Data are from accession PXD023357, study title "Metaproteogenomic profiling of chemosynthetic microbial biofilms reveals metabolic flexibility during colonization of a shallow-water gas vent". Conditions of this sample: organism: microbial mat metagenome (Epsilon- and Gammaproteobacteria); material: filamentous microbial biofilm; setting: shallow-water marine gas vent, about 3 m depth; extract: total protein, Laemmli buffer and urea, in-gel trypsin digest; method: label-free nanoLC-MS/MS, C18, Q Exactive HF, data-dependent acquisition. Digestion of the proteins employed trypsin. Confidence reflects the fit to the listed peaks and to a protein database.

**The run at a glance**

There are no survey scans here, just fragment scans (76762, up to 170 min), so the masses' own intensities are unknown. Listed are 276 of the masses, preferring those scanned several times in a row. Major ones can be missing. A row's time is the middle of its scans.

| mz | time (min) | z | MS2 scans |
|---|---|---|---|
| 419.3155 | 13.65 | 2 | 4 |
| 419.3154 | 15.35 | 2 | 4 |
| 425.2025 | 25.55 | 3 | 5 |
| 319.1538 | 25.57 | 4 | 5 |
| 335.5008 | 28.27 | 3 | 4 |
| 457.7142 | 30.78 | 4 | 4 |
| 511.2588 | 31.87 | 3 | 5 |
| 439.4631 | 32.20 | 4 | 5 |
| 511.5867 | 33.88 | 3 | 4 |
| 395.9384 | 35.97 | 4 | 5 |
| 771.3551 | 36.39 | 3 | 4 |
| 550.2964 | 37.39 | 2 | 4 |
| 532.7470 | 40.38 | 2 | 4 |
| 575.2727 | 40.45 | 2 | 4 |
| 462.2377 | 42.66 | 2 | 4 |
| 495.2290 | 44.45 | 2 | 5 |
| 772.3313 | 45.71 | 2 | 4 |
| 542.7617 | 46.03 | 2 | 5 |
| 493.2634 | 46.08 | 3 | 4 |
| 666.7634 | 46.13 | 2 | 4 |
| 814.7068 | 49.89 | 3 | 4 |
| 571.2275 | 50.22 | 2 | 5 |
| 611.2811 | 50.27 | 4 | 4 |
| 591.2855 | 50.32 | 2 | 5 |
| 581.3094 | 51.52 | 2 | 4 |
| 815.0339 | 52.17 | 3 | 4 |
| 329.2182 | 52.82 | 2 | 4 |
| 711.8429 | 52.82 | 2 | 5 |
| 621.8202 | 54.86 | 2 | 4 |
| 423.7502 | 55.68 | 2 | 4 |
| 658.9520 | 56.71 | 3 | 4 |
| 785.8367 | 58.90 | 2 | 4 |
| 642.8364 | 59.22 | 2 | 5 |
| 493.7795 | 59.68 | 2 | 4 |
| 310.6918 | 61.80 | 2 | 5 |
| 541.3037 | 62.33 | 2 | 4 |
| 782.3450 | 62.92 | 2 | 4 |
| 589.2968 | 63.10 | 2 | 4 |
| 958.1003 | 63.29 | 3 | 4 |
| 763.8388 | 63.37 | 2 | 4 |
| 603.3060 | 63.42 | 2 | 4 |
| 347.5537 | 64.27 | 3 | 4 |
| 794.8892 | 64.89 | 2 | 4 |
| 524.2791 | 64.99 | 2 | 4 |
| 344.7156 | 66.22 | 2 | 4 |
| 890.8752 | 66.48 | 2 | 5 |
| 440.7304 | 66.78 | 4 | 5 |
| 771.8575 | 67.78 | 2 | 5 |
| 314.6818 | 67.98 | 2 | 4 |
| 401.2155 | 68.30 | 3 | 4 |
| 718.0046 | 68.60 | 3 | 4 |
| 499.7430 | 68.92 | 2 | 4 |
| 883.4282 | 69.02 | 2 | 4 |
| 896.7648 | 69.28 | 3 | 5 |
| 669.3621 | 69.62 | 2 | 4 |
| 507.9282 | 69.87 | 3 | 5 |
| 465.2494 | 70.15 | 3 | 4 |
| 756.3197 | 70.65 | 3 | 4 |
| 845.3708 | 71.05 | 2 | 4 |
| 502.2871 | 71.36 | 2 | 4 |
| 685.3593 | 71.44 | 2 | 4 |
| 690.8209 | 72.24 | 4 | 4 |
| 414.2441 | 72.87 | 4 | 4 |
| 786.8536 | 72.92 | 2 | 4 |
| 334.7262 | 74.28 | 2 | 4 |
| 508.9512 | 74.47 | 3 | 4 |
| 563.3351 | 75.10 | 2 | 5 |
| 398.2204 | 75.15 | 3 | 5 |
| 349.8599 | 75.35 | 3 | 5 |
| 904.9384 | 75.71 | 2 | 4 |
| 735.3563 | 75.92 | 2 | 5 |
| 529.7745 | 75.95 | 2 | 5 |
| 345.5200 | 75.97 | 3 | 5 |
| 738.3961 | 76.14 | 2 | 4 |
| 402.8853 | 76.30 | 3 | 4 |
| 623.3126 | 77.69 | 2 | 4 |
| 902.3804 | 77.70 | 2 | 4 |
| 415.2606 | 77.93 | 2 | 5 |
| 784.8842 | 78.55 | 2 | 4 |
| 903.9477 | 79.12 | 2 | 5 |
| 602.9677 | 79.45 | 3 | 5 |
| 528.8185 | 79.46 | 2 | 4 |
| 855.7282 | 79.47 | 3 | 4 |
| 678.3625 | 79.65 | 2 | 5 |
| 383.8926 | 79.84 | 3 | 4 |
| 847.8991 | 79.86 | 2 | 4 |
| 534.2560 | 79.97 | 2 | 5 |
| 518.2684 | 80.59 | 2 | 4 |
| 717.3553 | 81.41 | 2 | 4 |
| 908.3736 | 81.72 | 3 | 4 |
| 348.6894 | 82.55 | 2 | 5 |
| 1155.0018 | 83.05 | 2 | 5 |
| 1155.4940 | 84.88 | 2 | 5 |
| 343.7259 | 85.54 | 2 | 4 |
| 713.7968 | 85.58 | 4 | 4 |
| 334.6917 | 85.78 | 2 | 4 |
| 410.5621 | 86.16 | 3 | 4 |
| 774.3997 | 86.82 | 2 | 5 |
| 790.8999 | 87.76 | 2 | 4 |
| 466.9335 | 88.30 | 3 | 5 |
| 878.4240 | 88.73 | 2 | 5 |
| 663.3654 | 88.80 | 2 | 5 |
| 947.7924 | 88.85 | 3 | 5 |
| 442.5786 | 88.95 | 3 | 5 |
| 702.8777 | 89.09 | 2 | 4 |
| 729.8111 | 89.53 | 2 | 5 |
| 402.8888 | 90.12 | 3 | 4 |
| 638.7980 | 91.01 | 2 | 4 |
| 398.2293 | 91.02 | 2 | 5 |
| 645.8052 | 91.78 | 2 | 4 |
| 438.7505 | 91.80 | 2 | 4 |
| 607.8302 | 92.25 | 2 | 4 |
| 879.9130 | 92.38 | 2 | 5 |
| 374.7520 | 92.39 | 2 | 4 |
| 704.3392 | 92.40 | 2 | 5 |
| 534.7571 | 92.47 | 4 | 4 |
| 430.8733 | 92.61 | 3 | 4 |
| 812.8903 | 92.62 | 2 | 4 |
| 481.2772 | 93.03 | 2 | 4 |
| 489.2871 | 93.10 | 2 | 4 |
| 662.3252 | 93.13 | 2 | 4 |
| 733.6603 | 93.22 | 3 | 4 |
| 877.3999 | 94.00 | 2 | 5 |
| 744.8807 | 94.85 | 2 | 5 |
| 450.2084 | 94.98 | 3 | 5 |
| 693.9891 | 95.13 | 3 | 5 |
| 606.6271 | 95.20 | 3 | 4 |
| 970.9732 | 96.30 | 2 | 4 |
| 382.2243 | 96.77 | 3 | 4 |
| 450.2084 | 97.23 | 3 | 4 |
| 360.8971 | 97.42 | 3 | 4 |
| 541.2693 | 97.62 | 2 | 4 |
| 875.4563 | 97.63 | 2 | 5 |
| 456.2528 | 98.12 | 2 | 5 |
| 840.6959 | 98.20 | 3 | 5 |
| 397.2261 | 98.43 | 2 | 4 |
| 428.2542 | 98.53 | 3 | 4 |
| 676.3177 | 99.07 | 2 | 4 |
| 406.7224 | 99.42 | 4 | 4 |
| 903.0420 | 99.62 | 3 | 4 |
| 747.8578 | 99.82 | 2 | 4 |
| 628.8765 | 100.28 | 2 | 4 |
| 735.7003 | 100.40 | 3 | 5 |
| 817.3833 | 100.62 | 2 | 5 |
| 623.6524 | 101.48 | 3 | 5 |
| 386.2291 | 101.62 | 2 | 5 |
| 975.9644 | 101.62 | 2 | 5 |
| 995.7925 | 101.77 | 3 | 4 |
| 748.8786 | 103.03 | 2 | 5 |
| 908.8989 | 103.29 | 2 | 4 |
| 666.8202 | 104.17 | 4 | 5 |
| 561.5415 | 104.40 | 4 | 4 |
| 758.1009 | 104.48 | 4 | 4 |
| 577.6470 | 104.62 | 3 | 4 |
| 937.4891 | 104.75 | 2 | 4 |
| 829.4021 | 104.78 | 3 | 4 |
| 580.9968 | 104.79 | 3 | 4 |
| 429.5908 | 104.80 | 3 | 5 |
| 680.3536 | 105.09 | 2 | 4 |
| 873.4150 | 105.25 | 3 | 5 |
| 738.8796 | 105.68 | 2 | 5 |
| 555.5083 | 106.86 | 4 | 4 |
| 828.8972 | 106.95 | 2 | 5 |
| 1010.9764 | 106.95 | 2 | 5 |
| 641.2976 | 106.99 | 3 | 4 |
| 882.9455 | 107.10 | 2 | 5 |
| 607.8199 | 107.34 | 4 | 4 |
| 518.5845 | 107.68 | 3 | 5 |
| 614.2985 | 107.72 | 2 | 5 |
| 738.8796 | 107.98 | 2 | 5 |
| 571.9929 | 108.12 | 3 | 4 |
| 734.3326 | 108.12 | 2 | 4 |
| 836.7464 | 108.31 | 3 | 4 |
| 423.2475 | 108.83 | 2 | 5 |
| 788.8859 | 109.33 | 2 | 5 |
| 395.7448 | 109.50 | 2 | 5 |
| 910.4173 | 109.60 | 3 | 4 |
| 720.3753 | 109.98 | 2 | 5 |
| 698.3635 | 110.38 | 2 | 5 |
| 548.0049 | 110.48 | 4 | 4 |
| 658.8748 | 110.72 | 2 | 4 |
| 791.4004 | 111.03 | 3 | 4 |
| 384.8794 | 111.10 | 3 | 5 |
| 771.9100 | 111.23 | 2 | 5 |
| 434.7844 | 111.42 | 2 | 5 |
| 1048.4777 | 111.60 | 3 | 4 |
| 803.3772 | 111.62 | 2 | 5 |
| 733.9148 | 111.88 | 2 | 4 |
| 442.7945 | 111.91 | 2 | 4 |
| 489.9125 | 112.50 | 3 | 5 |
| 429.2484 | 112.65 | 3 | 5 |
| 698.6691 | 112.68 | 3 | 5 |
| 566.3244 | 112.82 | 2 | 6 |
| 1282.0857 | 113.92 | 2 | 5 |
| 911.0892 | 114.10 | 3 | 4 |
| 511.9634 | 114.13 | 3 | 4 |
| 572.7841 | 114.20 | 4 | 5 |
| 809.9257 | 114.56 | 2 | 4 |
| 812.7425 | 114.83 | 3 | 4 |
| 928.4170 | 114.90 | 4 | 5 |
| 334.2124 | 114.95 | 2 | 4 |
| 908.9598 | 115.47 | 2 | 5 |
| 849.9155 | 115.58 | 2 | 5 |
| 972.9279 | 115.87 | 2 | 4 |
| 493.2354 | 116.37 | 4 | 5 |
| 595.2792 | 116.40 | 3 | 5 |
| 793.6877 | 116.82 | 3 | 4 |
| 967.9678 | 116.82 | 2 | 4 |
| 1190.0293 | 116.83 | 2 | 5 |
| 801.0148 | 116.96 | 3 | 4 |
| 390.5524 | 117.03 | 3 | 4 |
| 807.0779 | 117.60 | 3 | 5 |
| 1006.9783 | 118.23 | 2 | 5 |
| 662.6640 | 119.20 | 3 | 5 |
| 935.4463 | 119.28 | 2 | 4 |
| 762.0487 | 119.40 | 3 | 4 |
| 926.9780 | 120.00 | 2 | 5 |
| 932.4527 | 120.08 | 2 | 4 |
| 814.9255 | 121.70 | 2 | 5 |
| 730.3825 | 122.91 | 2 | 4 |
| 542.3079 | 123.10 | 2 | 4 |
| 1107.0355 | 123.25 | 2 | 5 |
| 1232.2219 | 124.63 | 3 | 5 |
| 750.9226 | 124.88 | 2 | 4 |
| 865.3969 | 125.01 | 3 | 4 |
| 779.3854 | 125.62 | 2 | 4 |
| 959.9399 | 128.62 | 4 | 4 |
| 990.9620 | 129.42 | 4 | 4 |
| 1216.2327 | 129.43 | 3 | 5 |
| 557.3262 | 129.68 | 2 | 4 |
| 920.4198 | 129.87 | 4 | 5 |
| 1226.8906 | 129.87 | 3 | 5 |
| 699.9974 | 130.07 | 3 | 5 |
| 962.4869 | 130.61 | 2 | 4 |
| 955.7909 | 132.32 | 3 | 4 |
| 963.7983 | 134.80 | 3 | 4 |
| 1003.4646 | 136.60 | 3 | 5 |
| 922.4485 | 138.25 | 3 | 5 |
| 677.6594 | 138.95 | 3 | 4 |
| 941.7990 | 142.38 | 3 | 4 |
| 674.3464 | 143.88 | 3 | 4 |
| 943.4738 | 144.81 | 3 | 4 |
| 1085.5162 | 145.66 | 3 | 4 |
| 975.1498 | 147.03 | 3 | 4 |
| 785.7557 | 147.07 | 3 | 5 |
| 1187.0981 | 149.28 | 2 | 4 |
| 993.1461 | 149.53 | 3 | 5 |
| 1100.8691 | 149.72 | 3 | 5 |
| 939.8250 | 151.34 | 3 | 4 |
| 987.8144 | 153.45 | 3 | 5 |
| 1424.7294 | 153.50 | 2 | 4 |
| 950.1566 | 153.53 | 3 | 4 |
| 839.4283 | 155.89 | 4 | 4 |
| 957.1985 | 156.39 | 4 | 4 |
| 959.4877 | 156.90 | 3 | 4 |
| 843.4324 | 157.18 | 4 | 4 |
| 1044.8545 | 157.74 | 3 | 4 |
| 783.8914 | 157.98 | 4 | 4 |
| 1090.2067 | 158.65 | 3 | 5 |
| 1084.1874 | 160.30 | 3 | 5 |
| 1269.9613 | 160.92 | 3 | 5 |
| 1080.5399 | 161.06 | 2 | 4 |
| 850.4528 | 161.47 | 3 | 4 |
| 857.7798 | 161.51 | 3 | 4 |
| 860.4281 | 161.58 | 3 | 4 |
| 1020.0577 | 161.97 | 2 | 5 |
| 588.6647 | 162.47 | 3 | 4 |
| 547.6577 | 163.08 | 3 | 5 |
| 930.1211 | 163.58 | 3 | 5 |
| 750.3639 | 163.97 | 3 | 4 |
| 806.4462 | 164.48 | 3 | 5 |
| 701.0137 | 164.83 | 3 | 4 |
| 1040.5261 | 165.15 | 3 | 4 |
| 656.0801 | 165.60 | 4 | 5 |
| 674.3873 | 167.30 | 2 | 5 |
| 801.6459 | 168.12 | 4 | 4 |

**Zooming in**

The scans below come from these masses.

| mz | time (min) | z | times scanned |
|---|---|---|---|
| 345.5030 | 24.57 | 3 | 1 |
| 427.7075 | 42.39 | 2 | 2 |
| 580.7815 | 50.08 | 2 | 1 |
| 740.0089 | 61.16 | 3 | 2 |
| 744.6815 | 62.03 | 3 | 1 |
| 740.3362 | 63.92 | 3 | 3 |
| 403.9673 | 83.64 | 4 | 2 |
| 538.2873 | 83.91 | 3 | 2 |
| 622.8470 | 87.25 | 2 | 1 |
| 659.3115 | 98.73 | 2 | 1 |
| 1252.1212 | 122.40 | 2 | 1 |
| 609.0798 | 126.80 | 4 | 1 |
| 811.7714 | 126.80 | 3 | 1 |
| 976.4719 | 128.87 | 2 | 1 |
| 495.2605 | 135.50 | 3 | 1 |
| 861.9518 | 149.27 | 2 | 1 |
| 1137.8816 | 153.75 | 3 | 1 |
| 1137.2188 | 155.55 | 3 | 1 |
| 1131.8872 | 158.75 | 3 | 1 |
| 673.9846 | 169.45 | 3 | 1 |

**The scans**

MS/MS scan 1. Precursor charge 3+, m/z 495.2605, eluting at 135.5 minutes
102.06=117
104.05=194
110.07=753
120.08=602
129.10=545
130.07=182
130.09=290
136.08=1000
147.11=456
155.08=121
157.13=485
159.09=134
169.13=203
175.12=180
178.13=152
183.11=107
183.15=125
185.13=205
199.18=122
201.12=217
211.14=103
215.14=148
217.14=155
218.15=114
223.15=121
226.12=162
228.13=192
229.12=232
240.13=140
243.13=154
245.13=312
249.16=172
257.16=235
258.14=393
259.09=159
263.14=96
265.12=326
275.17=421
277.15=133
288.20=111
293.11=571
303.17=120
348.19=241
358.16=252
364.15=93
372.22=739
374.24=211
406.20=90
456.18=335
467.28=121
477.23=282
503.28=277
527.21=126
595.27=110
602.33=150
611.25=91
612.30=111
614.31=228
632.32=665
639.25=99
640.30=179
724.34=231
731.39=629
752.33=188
Call: ALYEYIVEEVQK
Match confidence: 0.99
Annotated peaks: 147.11 y(1); 275.17 y(2); 374.24 y(3); 503.28 y(4); 632.32 y(5); 731.39 y(6); 185.13 b(2); 348.19 b(3); 477.23 b(4); 640.30 b(5); 129.10 y(1)-H2O; 130.09 y(1)-NH3; 257.16 y(2)-H2O; 258.14 y(2)-NH3; 614.31 y(5)-H2O; 157.13 a(2); 612.30 a(5); 358.16 internal VEE; 406.20 internal LYE; 456.18 internal YEY; 102.06 immonium E; 136.08 immonium Y

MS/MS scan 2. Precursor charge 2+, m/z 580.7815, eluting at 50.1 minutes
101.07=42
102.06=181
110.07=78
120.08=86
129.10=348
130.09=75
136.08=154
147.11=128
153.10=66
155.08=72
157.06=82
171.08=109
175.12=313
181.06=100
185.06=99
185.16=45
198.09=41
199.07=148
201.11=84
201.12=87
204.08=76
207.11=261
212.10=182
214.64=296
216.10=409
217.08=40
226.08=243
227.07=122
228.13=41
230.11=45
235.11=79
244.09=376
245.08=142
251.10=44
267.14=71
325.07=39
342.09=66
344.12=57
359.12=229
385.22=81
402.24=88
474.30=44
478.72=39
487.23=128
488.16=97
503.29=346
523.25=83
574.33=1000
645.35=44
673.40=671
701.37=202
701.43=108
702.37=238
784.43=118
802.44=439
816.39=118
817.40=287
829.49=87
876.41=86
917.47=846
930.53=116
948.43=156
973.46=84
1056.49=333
Call: NEDEVATNIR
Match confidence: 0.99
Annotated peaks: 175.12 y(1); 402.24 y(3); 503.29 y(4); 574.33 y(5); 673.40 y(6); 802.44 y(7); 917.47 y(8); 244.09 b(2); 359.12 b(3); 488.16 b(4); 385.22 y(3)-NH3; 784.43 y(7)-H2O; 226.08 b(2)-H2O; 227.07 b(2)-NH3; 342.09 b(3)-NH3; 216.10 a(2); 217.08 internal ED-CO; 228.13 internal NI; 245.08 internal ED; 102.06 immonium E

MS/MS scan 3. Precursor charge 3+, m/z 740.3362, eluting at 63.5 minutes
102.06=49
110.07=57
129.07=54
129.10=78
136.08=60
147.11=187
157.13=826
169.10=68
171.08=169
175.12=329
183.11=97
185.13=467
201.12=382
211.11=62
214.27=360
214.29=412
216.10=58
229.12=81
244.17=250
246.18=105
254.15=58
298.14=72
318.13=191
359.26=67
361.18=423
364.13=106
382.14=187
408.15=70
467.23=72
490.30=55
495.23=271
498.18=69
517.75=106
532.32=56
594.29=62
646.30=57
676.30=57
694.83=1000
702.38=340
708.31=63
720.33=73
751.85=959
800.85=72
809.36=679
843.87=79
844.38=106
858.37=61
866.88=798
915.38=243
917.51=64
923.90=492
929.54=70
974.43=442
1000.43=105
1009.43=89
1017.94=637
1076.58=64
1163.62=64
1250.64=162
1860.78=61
Call: ALSTNN[+0.9840]DNPQEASRPFDADR
Match confidence: 0.98
Annotated peaks: 175.12 y(1); 361.18 y(3); 720.33 y(6); 517.75 y(9)^2+; 646.30 y(11)^2+; 694.83 y(12)^2+; 751.85 y(13)^2+; 809.36 y(14)^2+; 866.88 y(15)^2+; 923.90 y(16)^2+; 974.43 y(17)^2+; 1017.94 y(18)^2+; 185.13 b(2); 800.85 y(14)-NH3^2+; 858.37 y(15)-NH3^2+; 915.38 y(16)-NH3^2+; 1009.43 y(18)-NH3^2+; 254.15 b(3)-H2O; 157.13 a(2); 244.17 a(3); 183.11 internal LS-H2O; 201.12 internal LS; 216.10 internal TN; 102.06 immonium E

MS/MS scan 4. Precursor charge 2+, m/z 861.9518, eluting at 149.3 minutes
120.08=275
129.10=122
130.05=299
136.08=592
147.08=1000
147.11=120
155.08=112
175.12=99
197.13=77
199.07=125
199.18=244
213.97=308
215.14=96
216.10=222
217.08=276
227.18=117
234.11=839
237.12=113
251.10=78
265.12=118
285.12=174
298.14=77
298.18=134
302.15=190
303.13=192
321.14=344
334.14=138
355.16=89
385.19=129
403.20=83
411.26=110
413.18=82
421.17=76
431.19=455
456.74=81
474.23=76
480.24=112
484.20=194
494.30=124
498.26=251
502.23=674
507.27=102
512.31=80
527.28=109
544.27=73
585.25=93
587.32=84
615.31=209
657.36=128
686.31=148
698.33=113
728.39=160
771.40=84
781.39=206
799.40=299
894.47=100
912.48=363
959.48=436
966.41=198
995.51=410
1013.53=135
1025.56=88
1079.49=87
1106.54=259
Call: LIPGFEAPSILTYSSQ
Match confidence: 0.99
Annotated peaks: 147.08 y(1); 234.11 y(2); 321.14 y(3); 484.20 y(4); 585.25 y(5); 698.33 y(6); 995.51 y(9); 227.18 b(2); 657.36 b(6); 728.39 b(7); 912.48 b(9); 1025.56 b(10); 130.05 y(1)-NH3; 216.10 y(2)-H2O; 217.08 y(2)-NH3; 303.13 y(3)-H2O; 894.47 b(9)-H2O; 199.18 a(2); 155.08 internal PG; 197.13 internal LT-H2O; 215.14 internal LT; 237.12 internal TY-CO; 251.10 internal YS; 265.12 internal TY; 298.14 internal EAP; 298.18 internal PSI; 302.15 internal PGF; 334.14 internal GFE; 411.26 internal PSIL; 431.19 internal PGFE; 502.23 internal PGFEA; 512.31 internal PSILT; 120.08 immonium F; 136.08 immonium Y

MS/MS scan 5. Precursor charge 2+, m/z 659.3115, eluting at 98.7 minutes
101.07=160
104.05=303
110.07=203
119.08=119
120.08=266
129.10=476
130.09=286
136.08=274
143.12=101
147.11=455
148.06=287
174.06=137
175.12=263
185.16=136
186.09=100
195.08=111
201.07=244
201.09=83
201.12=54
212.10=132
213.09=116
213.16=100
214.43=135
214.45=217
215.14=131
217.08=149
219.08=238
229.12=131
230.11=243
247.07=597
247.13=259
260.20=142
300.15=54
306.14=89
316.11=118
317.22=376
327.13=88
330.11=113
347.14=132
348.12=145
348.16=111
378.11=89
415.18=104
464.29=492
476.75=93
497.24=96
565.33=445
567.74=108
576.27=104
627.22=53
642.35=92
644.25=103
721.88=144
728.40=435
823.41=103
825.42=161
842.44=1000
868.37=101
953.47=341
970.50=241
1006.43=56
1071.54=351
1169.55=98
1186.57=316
Call: MDTQNYTFGIK
Match confidence: 0.99
Annotated peaks: 147.11 y(1); 260.20 y(2); 317.22 y(3); 464.29 y(4); 565.33 y(5); 728.40 y(6); 842.44 y(7); 970.50 y(8); 1071.54 y(9); 1186.57 y(10); 247.07 b(2); 348.12 b(3); 129.10 y(1)-H2O; 130.09 y(1)-NH3; 825.42 y(7)-NH3; 953.47 y(8)-NH3; 476.75 y(8)-H2O^2+; 1169.55 y(10)-NH3; 330.11 b(3)-H2O; 219.08 a(2); 212.10 internal TQ-H2O; 217.08 internal DT; 230.11 internal TQ; 306.14 internal TFG; 101.07 immonium Q; 104.05 immonium M; 120.08 immonium F; 136.08 immonium Y

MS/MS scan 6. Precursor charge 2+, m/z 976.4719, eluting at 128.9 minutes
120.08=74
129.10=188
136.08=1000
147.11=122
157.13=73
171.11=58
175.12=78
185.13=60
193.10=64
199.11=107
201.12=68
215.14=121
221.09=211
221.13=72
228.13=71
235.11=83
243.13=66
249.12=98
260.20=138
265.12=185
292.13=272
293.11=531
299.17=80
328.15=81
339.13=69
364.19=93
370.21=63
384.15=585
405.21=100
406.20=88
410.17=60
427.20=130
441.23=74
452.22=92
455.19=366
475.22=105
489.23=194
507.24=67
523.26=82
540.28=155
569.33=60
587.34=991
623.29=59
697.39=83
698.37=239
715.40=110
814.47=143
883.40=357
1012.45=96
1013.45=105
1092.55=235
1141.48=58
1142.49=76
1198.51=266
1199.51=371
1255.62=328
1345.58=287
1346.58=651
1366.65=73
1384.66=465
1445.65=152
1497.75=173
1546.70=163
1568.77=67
Call: YGYAIEYDYVQPTELK
Match confidence: 0.99
Annotated peaks: 147.11 y(1); 260.20 y(2); 587.34 y(5); 715.40 y(6); 814.47 y(7); 1092.55 y(9); 1255.62 y(10); 1384.66 y(11); 1497.75 y(12); 1568.77 y(13); 221.09 b(2); 384.15 b(3); 455.19 b(4); 129.10 y(1)-H2O; 569.33 y(5)-H2O; 697.39 y(6)-H2O; 698.37 y(6)-NH3; 1366.65 y(11)-H2O; 193.10 a(2); 427.20 a(4); 157.13 internal AI-CO; 171.11 internal PT-CO; 185.13 internal AI; 199.11 internal PT; 215.14 internal IE-CO; 228.13 internal VQ; 235.11 internal YA; 243.13 internal IE; 265.12 internal EY-CO; 292.13 internal GYA; 293.11 internal EY; 328.15 internal PTE; 405.21 internal GYAI; 406.20 internal IEY; 441.23 internal PTEL; 136.08 immonium Y

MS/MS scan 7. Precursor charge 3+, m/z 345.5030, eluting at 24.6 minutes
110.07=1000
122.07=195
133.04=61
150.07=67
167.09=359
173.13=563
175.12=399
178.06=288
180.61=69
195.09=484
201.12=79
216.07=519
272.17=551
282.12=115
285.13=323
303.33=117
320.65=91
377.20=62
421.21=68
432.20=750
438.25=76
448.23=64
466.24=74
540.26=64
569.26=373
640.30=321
Call: GHSIAHC[+57.0215]PR
Match confidence: 0.99
Annotated peaks: 175.12 y(1); 272.17 y(2); 432.20 y(3); 569.26 y(4); 285.13 y(4)^2+; 640.30 y(5); 320.65 y(5)^2+; 377.20 y(6)^2+; 195.09 b(2); 282.12 b(3); 466.24 b(5); 448.23 b(5)-H2O; 167.09 a(2); 438.25 a(5); 173.13 internal SI-CO; 201.12 internal SI; 110.07 immonium H; 133.04 immonium C(cam)

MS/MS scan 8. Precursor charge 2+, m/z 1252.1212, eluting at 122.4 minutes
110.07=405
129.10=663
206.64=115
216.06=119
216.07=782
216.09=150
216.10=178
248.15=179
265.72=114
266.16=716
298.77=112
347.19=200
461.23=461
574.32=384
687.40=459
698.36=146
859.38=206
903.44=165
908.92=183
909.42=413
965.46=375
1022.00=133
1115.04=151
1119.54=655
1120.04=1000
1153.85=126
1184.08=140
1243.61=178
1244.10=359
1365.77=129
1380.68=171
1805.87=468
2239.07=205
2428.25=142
Call: HKPSFTPNVDC[+57.0215]GDYVVIINAEK
Match confidence: 0.85
Annotated peaks: 347.19 y(3); 461.23 y(4); 574.32 y(5); 687.40 y(6); 1380.68 y(12); 1805.87 y(16); 903.44 y(16)^2+; 1119.54 y(20)^2+; 266.16 b(2); 698.36 b(6); 859.38 b(15)^2+; 908.92 b(16)^2+; 965.46 b(17)^2+; 1022.00 b(18)^2+; 129.10 y(1)-H2O; 248.15 b(2)-H2O; 1243.61 p-NH3^2+; 110.07 immonium H; 1120.04 y(20)^2+ isotope; 1244.10 p-NH3^2+ isotope

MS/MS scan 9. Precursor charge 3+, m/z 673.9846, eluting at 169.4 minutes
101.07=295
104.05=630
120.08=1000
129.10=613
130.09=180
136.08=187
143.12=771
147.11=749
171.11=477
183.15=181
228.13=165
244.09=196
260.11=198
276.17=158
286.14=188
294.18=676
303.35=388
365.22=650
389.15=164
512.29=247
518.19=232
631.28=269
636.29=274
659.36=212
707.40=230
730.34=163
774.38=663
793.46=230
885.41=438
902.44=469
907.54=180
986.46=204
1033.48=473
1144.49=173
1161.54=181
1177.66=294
Call: AGMEELVQQMQDFFAFK as its M+1 isotope
Match confidence: 0.99
Annotated peaks: 147.11 y(1); 294.18 y(2); 365.22 y(3); 512.29 y(4); 659.36 y(5); 774.38 y(6); 902.44 y(7); 1033.48 y(8); 1161.54 y(9); 260.11 b(3); 389.15 b(4); 518.19 b(5); 631.28 b(6); 730.34 b(7); 986.46 b(9); 129.10 y(1)-H2O; 130.09 y(1)-NH3; 276.17 y(2)-H2O; 885.41 y(7)-NH3; 636.29 y(10)-H2O^2+; 101.07 a(2); 228.13 internal VQ; 244.09 internal QD; 104.05 immonium M; 120.08 immonium F

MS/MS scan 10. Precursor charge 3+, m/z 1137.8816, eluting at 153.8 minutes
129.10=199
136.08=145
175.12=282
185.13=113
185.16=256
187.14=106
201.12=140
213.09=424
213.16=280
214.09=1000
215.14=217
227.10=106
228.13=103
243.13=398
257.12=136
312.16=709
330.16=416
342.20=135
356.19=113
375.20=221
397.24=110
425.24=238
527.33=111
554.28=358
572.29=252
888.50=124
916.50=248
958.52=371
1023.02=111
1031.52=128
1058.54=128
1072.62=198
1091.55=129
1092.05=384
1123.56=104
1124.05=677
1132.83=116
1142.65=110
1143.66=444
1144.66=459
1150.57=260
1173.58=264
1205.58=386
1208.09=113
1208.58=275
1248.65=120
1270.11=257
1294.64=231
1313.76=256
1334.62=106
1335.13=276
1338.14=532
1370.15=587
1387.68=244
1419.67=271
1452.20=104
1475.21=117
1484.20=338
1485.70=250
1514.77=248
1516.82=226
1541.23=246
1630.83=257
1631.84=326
Call: ETVIEVAEEYPEVELTHM[+15.9949]YVDN[+0.9840]AAMQLIR as its M+2 isotope
Match confidence: 0.65
Next best: ETVIEVAEEYPEVELTHM[+15.9949]YVDNAAMQ[+0.9840]LIR as its M+2 isotope - 0.20
Annotated peaks for the first candidate: 175.12 y(1); 1294.64 y(11); 1124.05 y(19)^2+; 1205.58 y(20)^2+; 1270.11 y(21)^2+; 1334.62 y(22)^2+; 1370.15 y(23)^2+; 1419.67 y(24)^2+; 1484.20 y(25)^2+; 330.16 b(3); 572.29 b(5); 1092.05 y(19)-CH4SO^2+; 1173.58 y(20)-CH4SO^2+; 1338.14 y(23)-CH4SO^2+; 1387.68 y(24)-CH4SO^2+; 1452.20 y(25)-CH4SO^2+; 1475.21 y(25)-H2O^2+; 213.09 b(2)-H2O; 312.16 b(3)-H2O; 425.24 b(4)-H2O; 554.28 b(5)-H2O; 342.20 internal VIE; 136.08 immonium Y; 1335.13 y(22)^2+ isotope

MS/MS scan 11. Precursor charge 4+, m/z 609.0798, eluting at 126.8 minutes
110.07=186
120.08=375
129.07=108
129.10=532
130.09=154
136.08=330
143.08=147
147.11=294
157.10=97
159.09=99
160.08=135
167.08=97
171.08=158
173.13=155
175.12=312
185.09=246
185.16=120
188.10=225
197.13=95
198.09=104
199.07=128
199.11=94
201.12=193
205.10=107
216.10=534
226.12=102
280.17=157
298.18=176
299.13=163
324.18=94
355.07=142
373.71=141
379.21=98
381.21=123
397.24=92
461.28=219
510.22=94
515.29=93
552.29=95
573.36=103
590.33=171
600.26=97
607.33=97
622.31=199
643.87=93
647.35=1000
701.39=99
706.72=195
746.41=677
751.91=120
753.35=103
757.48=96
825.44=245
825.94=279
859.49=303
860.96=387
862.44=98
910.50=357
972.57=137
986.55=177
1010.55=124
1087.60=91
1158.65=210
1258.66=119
Call: NTTPSIVAFTDKGEILVGESAKR
Match confidence: 0.99
Annotated peaks: 175.12 y(1); 461.28 y(4); 590.33 y(5); 647.35 y(6); 324.18 y(6)^2+; 746.41 y(7); 373.71 y(7)^2+; 859.49 y(8); 1158.65 y(11); 643.87 y(12)^2+; 701.39 y(13)^2+; 751.91 y(14)^2+; 825.44 y(15)^2+; 860.96 y(16)^2+; 910.50 y(17)^2+; 607.33 y(17)^3+; 1010.55 y(19)^2+; 216.10 b(2); 198.09 b(2)-H2O; 199.07 b(2)-NH3; 299.13 b(3)-H2O; 188.10 a(2); 129.10 internal VG-CO; 157.10 internal VG; 167.08 internal PS-H2O; 173.13 internal SI-CO; 185.09 internal PS; 199.11 internal TP; 201.12 internal SI; 280.17 internal PSI-H2O; 298.18 internal PSI; 397.24 internal PSIV; 120.08 immonium F; 825.94 y(15)^2+ isotope

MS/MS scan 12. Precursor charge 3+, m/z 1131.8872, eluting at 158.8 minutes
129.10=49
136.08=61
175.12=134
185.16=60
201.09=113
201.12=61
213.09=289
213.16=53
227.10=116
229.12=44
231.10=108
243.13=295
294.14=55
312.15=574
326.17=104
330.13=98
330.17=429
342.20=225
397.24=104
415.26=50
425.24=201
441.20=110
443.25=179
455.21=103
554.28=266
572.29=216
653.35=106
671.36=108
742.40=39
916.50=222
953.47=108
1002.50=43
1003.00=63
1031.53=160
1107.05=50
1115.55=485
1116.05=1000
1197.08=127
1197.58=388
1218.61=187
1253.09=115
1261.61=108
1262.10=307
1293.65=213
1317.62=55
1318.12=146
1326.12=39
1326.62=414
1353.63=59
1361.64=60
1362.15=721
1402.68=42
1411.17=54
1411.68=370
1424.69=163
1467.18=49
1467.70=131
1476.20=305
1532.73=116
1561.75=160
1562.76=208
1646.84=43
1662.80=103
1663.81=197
Call: ETVIEVAEEYPEVELTHMYVDNAAMQLIR as its M+1 isotope
Match confidence: 0.99
Annotated peaks: 175.12 y(1); 916.50 y(8); 1031.53 y(9); 1293.65 y(11); 1424.69 y(12); 1561.75 y(13); 1662.80 y(14); 1002.50 y(17)^2+; 1115.55 y(19)^2+; 1197.08 y(20)^2+; 1261.61 y(21)^2+; 1326.12 y(22)^2+; 1361.64 y(23)^2+; 1411.17 y(24)^2+; 231.10 b(2); 330.17 b(3); 443.25 b(4); 572.29 b(5); 671.36 b(6); 742.40 b(7); 1107.05 y(19)-NH3^2+; 1253.09 y(21)-NH3^2+; 1317.62 y(22)-NH3^2+; 1467.18 y(25)-NH3^2+; 213.09 b(2)-H2O; 312.15 b(3)-H2O; 425.24 b(4)-H2O; 554.28 b(5)-H2O; 653.35 b(6)-H2O; 415.26 a(4); 185.16 internal VI-CO; 201.09 internal AE; 201.12 internal TV; 213.16 internal VI; 227.10 internal PE; 229.12 internal EV; 243.13 internal IE; 326.17 internal PEV; 330.13 internal AEE; 342.20 internal VIE; 455.21 internal PEVE; 136.08 immonium Y; 1003.00 y(17)^2+ isotope; 1116.05 y(19)^2+ isotope; 1197.58 y(20)^2+ isotope; 1262.10 y(21)^2+ isotope; 1318.12 y(22)-NH3^2+ isotope; 1326.62 y(22)^2+ isotope; 1362.15 y(23)^2+ isotope; 1411.68 y(24)^2+ isotope; 1562.76 y(13) isotope; 1663.81 y(14) isotope

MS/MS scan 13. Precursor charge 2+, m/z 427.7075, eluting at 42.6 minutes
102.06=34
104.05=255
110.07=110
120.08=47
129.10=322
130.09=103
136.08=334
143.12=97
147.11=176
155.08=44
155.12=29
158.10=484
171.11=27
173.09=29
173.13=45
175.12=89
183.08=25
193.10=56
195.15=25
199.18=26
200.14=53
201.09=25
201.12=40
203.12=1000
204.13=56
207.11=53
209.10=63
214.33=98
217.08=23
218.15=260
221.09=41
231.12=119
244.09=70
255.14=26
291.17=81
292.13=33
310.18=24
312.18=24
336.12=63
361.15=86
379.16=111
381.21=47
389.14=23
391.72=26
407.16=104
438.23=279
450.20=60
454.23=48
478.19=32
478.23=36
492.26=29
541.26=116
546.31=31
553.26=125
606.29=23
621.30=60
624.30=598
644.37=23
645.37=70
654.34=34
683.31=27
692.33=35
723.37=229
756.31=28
Call: MVADGYAK
Match confidence: 0.99
Annotated peaks: 147.11 y(1); 218.15 y(2); 381.21 y(3); 438.23 y(4); 553.26 y(5); 624.30 y(6); 723.37 y(7); 231.12 b(2); 129.10 y(1)-H2O; 130.09 y(1)-NH3; 200.14 y(2)-H2O; 201.12 y(2)-NH3; 606.29 y(6)-H2O; 203.12 a(2); 143.12 internal VA-CO; 171.11 internal VA; 193.10 internal GY-CO; 221.09 internal GY; 244.09 internal ADG; 292.13 internal GYA; 336.12 internal DGY; 407.16 internal ADGY; 104.05 immonium M; 136.08 immonium Y

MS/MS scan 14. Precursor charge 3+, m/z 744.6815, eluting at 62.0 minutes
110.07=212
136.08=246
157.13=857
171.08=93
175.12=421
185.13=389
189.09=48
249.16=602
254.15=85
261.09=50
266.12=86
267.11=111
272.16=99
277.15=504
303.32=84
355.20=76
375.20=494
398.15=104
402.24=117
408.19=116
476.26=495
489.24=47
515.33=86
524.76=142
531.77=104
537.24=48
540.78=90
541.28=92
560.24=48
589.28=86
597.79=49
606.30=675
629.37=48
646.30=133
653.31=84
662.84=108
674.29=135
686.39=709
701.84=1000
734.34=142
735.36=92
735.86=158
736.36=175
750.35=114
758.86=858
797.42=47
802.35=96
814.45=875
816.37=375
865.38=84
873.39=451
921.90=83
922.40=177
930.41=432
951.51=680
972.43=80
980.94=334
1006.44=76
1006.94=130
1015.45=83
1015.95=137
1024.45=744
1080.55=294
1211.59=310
Call: unassigned

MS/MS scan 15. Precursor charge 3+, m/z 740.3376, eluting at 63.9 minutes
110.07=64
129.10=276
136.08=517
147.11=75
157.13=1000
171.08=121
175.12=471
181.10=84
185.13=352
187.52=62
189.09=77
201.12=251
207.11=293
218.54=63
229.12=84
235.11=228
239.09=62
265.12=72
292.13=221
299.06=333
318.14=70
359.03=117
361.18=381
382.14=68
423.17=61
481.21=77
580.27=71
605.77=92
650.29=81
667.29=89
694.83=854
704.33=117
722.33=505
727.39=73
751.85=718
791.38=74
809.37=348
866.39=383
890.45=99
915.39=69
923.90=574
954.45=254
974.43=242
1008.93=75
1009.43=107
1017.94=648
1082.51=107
Same precursor as scan 3 and at about the same time. A modification may sit on another residue here, which would move the fragments between the two sites. The peaks in common include that scan's y(1), y(3), y(12)^2+, y(13)^2+, y(14)^2+, y(16)^2+, y(17)^2+ and y(18)^2+.
Call: ALSTN[+0.9840]NDNPQEASRPFDADR
Match confidence: 0.90
Annotated peaks: 175.12 y(1); 361.18 y(3); 181.10 y(3)^2+; 694.83 y(12)^2+; 751.85 y(13)^2+; 809.37 y(14)^2+; 866.39 y(15)^2+; 923.90 y(16)^2+; 974.43 y(17)^2+; 1017.94 y(18)^2+; 185.13 b(2); 915.39 y(16)-NH3^2+; 1008.93 y(18)-H2O^2+; 1009.43 y(18)-NH3^2+; 157.13 a(2); 171.08 internal ST-H2O; 189.09 internal ST; 201.12 internal LS

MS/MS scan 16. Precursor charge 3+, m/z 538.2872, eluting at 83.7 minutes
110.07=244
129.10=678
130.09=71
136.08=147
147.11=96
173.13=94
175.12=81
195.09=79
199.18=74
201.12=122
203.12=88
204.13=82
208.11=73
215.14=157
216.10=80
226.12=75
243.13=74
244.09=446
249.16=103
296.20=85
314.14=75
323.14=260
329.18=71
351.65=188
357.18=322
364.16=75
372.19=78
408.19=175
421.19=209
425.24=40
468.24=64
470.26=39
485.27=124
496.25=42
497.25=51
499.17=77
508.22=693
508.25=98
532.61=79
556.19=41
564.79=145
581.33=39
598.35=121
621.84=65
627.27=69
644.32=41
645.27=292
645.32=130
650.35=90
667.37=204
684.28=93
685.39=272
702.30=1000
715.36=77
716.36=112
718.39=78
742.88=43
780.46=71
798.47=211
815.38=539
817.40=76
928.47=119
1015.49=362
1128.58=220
Call: KNEIISIIGHSGC[+57.0215]GK
Match confidence: 0.99
Annotated peaks: 147.11 y(1); 204.13 y(2); 364.16 y(3); 421.19 y(4); 508.22 y(5); 645.27 y(6); 323.14 y(6)^2+; 702.30 y(7); 351.65 y(7)^2+; 815.38 y(8); 408.19 y(8)^2+; 928.47 y(9); 1015.49 y(10); 508.25 y(10)^2+; 1128.58 y(11); 564.79 y(11)^2+; 742.88 y(14)^2+; 372.19 b(3); 485.27 b(4); 598.35 b(5); 685.39 b(6); 798.47 b(7); 129.10 y(1)-H2O; 130.09 y(1)-NH3; 627.27 y(6)-H2O; 314.14 y(6)-H2O^2+; 684.28 y(7)-H2O; 226.12 b(2)-NH3; 468.24 b(4)-NH3; 581.33 b(5)-NH3; 667.37 b(6)-H2O; 780.46 b(7)-H2O; 532.61 p-NH3^3+; 173.13 internal IS-CO; 195.09 internal GH; 201.12 internal IS; 215.14 internal EI-CO; 216.10 internal NE-CO; 243.13 internal EI; 244.09 internal NE; 357.18 internal NEI; 470.26 internal NEII; 110.07 immonium H

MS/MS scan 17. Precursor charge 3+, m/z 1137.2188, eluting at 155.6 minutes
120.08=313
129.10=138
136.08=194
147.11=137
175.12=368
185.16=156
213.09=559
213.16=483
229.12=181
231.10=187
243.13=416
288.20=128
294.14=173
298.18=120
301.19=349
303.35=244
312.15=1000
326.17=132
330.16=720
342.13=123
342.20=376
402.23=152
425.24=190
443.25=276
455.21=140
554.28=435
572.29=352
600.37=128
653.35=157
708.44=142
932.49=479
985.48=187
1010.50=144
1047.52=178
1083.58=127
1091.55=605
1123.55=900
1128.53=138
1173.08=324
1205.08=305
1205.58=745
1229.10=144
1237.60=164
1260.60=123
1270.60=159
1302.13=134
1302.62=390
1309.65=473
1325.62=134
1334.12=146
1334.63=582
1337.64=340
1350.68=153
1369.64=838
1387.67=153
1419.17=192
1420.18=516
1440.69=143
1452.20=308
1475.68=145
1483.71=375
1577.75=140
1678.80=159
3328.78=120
Call: ETVIEVAEEYPEVELTHMYVDNAAM[+15.9949]QLIR as its M+1 isotope
Match confidence: 0.99
Annotated peaks: 175.12 y(1); 288.20 y(2); 932.49 y(8); 1047.52 y(9); 1309.65 y(11); 1440.69 y(12); 1577.75 y(13); 1678.80 y(14); 1010.50 y(17)^2+; 1123.55 y(19)^2+; 1205.08 y(20)^2+; 1334.12 y(22)^2+; 1369.64 y(23)^2+; 1419.17 y(24)^2+; 1483.71 y(25)^2+; 231.10 b(2); 330.16 b(3); 443.25 b(4); 572.29 b(5); 1260.60 b(11); 1091.55 y(19)-CH4SO^2+; 1173.08 y(20)-CH4SO^2+; 1325.62 y(22)-NH3^2+; 1337.64 y(23)-CH4SO^2+; 213.09 b(2)-H2O; 312.15 b(3)-H2O; 425.24 b(4)-H2O; 554.28 b(5)-H2O; 653.35 b(6)-H2O; 185.16 internal VI-CO; 213.16 internal VI; 229.12 internal EV; 243.13 internal IE; 326.17 internal PEV; 342.20 internal VIE; 455.21 internal PEVE; 136.08 immonium Y; 1205.58 y(20)^2+ isotope; 1334.63 y(22)^2+ isotope

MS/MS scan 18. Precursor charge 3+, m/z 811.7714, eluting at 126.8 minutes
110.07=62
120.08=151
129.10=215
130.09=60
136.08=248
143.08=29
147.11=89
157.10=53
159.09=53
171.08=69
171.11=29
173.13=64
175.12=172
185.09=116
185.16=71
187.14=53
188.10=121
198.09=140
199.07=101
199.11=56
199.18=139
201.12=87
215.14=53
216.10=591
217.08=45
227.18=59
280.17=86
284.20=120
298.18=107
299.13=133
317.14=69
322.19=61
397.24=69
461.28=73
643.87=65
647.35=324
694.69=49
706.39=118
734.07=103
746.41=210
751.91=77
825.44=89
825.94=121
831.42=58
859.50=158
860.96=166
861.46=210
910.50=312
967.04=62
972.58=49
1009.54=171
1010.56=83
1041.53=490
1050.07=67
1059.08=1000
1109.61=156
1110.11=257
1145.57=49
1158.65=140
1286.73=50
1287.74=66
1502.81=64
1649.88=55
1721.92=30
The same neutral mass as scan 11, at another charge and at about the same time. The peaks in common include scan 11's y(8), y(11), y(12)^2+, y(14)^2+, y(15)^2+, y(16)^2+, y(17)^2+ and y(19)^2+.
Call: NTTPSIVAFTDKGEILVGESAKR
Match confidence: 0.99
Annotated peaks: 175.12 y(1); 461.28 y(4); 647.35 y(6); 746.41 y(7); 859.50 y(8); 972.58 y(9); 1158.65 y(11); 1286.73 y(12); 643.87 y(12)^2+; 1502.81 y(14); 751.91 y(14)^2+; 1649.88 y(15); 825.44 y(15)^2+; 860.96 y(16)^2+; 910.50 y(17)^2+; 967.04 y(18)^2+; 1010.56 y(19)^2+; 1059.08 y(20)^2+; 706.39 y(20)^3+; 1109.61 y(21)^2+; 216.10 b(2); 317.14 b(3); 1050.07 y(20)-H2O^2+; 198.09 b(2)-H2O; 199.07 b(2)-NH3; 299.13 b(3)-H2O; 188.10 a(2); 129.10 internal VG-CO; 157.10 internal VG; 171.11 internal VA; 173.13 internal SI-CO; 185.09 internal PS; 199.11 internal TP; 199.18 internal IL-CO; 201.12 internal SI; 217.08 internal TD; 227.18 internal IL; 280.17 internal PSI-H2O; 284.20 internal IVA; 298.18 internal PSI; 397.24 internal PSIV; 120.08 immonium F; 825.94 y(15)^2+ isotope; 861.46 y(16)^2+ isotope; 1110.11 y(21)^2+ isotope; 1287.74 y(12) isotope

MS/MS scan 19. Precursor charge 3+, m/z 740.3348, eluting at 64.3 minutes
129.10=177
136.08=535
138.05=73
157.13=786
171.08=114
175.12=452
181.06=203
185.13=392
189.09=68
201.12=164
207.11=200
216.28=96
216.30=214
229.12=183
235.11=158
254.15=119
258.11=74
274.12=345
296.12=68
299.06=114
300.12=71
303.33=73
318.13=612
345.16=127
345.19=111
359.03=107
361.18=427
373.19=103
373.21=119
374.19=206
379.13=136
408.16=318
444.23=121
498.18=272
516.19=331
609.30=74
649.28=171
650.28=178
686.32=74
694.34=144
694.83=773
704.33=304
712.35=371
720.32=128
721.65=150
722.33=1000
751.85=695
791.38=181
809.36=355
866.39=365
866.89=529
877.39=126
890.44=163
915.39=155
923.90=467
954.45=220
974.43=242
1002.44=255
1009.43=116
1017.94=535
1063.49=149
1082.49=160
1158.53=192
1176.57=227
Same precursor as scan 3. A modification may sit on another residue here, which would move the fragments between the two sites. The peaks in common include that scan's y(3), y(6), y(12)^2+, y(13)^2+, y(14)^2+, y(16)^2+, y(17)^2+ and y(18)^2+.
Call: ALSTN[+0.9840]NDNPQEASRPFDADR
Match confidence: 0.65
Next best: ALSTNN[+0.9840]DNPQEASRPFDADR - 0.35
Annotated peaks for the first candidate: 175.12 y(1); 361.18 y(3); 720.32 y(6); 694.83 y(12)^2+; 751.85 y(13)^2+; 809.36 y(14)^2+; 866.39 y(15)^2+; 923.90 y(16)^2+; 974.43 y(17)^2+; 1017.94 y(18)^2+; 185.13 b(2); 373.21 b(4); 686.32 y(12)-NH3^2+; 915.39 y(16)-NH3^2+; 1009.43 y(18)-NH3^2+; 254.15 b(3)-H2O; 157.13 a(2); 866.89 y(15)^2+ isotope

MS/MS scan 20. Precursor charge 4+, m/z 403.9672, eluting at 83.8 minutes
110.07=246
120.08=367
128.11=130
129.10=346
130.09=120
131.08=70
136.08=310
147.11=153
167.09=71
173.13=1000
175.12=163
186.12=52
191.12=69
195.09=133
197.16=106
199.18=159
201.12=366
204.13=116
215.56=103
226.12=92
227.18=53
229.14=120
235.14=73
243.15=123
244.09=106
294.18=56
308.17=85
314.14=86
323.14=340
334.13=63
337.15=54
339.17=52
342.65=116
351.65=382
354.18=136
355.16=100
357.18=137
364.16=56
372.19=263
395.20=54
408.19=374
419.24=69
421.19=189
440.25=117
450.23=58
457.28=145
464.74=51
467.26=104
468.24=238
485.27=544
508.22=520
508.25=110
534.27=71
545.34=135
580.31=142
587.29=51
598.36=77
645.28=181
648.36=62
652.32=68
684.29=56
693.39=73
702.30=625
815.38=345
Same neutral mass as scan 16, in a different charge state and at about the same time. Shared peaks include that scan's y(5), y(6), y(6)^2+, y(7), y(7)^2+, y(8), y(8)^2+ and y(10)^2+.
Call: KNEIISIIGHSGC[+57.0215]GK
Match confidence: 0.99
Annotated peaks: 147.11 y(1); 204.13 y(2); 364.16 y(3); 421.19 y(4); 508.22 y(5); 645.28 y(6); 323.14 y(6)^2+; 702.30 y(7); 351.65 y(7)^2+; 815.38 y(8); 408.19 y(8)^2+; 464.74 y(9)^2+; 508.25 y(10)^2+; 243.15 b(2); 372.19 b(3); 485.27 b(4); 598.36 b(5); 129.10 y(1)-H2O; 130.09 y(1)-NH3; 186.12 y(2)-H2O; 314.14 y(6)-H2O^2+; 684.29 y(7)-H2O; 342.65 y(7)-H2O^2+; 226.12 b(2)-NH3; 354.18 b(3)-H2O; 355.16 b(3)-NH3; 467.26 b(4)-H2O; 468.24 b(4)-NH3; 457.28 a(4); 167.09 internal GH-CO; 173.13 internal IS-CO; 195.09 internal GH; 199.18 internal II-CO; 201.12 internal IS; 227.18 internal II; 244.09 internal NE; 308.17 internal IGH; 339.17 internal NEI-H2O; 357.18 internal NEI; 395.20 internal IGHS; 110.07 immonium H

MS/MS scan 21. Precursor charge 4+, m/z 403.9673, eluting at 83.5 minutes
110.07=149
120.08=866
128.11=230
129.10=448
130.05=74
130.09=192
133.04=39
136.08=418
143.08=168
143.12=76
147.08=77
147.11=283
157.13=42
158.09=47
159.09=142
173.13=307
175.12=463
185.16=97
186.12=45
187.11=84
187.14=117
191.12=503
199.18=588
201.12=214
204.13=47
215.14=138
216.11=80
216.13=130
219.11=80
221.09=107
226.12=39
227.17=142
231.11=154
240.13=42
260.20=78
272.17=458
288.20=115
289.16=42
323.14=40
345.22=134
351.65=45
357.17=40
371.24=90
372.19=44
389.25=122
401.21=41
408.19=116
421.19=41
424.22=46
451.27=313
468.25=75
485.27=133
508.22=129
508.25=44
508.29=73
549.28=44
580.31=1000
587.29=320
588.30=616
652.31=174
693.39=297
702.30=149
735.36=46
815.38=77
The same neutral mass as scan 16, in a different charge state and at about the same time. Recurring here: scan 16's y(4), y(5), y(6)^2+, y(7), y(7)^2+, y(8), y(8)^2+ and y(10)^2+.
Call: KNEIISIIGHSGC[+57.0215]GK
Match confidence: 0.90
Annotated peaks: 147.11 y(1); 204.13 y(2); 421.19 y(4); 508.22 y(5); 323.14 y(6)^2+; 702.30 y(7); 351.65 y(7)^2+; 815.38 y(8); 408.19 y(8)^2+; 508.25 y(10)^2+; 372.19 b(3); 485.27 b(4); 129.10 y(1)-H2O; 130.09 y(1)-NH3; 186.12 y(2)-H2O; 187.11 y(2)-NH3; 226.12 b(2)-NH3; 468.25 b(4)-NH3; 110.07 immonium H; 133.04 immonium C(cam)

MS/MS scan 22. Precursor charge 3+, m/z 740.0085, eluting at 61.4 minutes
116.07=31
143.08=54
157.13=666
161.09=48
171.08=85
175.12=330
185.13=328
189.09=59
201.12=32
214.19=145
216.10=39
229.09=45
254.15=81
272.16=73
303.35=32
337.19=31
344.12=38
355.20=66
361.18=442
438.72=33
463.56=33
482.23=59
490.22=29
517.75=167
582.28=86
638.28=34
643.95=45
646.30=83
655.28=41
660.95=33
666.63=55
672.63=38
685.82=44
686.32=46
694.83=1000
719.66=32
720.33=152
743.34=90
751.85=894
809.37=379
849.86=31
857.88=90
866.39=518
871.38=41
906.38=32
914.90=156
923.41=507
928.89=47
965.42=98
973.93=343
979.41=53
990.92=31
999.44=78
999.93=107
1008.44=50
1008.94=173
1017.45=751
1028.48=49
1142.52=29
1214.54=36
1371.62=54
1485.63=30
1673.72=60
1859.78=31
Compared with scan 3, the neutral mass is about 0.98 Da lighter. The peaks in common include that scan's y(1), y(3), y(6), y(9)^2+, y(11)^2+, y(12)^2+, y(13)^2+ and y(14)^2+. Moved by the same mass, divided by the ion's charge: scan 3's y(15)^2+ to 866.39, y(16)^2+ to 923.41, y(17)^2+ to 973.93, y(18)^2+ to 1017.45.
Call: ALSTNNDNPQEASRPFDADR
Match confidence: 0.99
Annotated peaks: 175.12 y(1); 361.18 y(3); 720.33 y(6); 438.72 y(7)^2+; 482.23 y(8)^2+; 517.75 y(9)^2+; 582.28 y(10)^2+; 646.30 y(11)^2+; 694.83 y(12)^2+; 751.85 y(13)^2+; 809.37 y(14)^2+; 866.39 y(15)^2+; 923.41 y(16)^2+; 973.93 y(17)^2+; 1017.45 y(18)^2+; 185.13 b(2); 272.16 b(3); 1371.62 y(12)-NH3; 685.82 y(12)-H2O^2+; 686.32 y(12)-NH3^2+; 743.34 y(13)-NH3^2+; 857.88 y(15)-NH3^2+; 914.90 y(16)-NH3^2+; 965.42 y(17)-NH3^2+; 1008.44 y(18)-H2O^2+; 1008.94 y(18)-NH3^2+; 254.15 b(3)-H2O; 355.20 b(4)-H2O; 157.13 a(2); 161.09 internal ST-CO; 171.08 internal ST-H2O; 189.09 internal ST; 201.12 internal LS; 216.10 internal TN; 229.09 internal NN; 344.12 internal NND

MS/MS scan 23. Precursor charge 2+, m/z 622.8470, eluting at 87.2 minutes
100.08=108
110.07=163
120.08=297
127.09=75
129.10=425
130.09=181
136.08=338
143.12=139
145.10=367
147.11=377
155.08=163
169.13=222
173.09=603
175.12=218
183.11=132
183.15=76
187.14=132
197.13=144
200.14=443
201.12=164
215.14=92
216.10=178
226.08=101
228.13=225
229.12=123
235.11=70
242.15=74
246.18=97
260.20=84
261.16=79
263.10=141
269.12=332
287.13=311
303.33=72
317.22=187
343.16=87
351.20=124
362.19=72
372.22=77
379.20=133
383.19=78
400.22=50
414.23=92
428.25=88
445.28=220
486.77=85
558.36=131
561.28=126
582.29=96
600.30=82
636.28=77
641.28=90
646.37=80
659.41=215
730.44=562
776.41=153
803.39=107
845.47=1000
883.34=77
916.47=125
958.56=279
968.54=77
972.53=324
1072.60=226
Call: ATNLDATIQAVK
Match confidence: 0.99
Annotated peaks: 147.11 y(1); 246.18 y(2); 317.22 y(3); 445.28 y(4); 558.36 y(5); 659.41 y(6); 730.44 y(7); 845.47 y(8); 958.56 y(9); 1072.60 y(10); 173.09 b(2); 287.13 b(3); 400.22 b(4); 129.10 y(1)-H2O; 130.09 y(1)-NH3; 428.25 y(4)-NH3; 414.23 y(8)-H2O^2+; 155.08 b(2)-H2O; 269.12 b(3)-H2O; 383.19 b(4)-NH3; 145.10 a(2); 372.22 a(4); 187.14 internal TI-CO; 197.13 internal TI-H2O; 200.14 internal NL-CO; 201.12 internal LD-CO; 215.14 internal TI; 216.10 internal TN; 228.13 internal NL; 229.12 internal LD; 242.15 internal IQ; 343.16 internal NLD

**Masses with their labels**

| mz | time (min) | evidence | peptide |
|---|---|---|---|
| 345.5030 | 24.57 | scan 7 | GHSIAHC[+57.0215]PR |
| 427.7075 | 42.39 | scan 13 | MVADGYAK |
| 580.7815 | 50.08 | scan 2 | NEDEVATNIR |
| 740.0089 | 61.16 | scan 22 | ALSTNNDNPQEASRPFDADR |
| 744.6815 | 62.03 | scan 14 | unlabelled |
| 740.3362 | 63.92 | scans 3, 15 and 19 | ALSTNN[+0.9840]DNPQEASRPFDADR |
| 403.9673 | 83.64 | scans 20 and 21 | KNEIISIIGHSGC[+57.0215]GK |
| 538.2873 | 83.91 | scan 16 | KNEIISIIGHSGC[+57.0215]GK |
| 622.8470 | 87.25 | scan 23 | ATNLDATIQAVK |
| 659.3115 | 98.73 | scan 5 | MDTQNYTFGIK |
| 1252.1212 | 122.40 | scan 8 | HKPSFTPNVDC[+57.0215]GDYVVIINAEK |
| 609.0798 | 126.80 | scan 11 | NTTPSIVAFTDKGEILVGESAKR |
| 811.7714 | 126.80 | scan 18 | NTTPSIVAFTDKGEILVGESAKR |
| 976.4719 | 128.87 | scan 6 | YGYAIEYDYVQPTELK |
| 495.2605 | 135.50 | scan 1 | ALYEYIVEEVQK |
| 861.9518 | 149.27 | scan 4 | LIPGFEAPSILTYSSQ |
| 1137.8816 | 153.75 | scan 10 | ETVIEVAEEYPEVELTHM[+15.9949]YVDN[+0.9840]AAMQLIR as its M+2 isotope (uncertain) |
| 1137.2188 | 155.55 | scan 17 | ETVIEVAEEYPEVELTHMYVDNAAM[+15.9949]QLIR as its M+1 isotope |
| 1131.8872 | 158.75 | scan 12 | ETVIEVAEEYPEVELTHMYVDNAAMQLIR as its M+1 isotope |
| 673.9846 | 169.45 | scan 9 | AGMEELVQQMQDFFAFK as its M+1 isotope |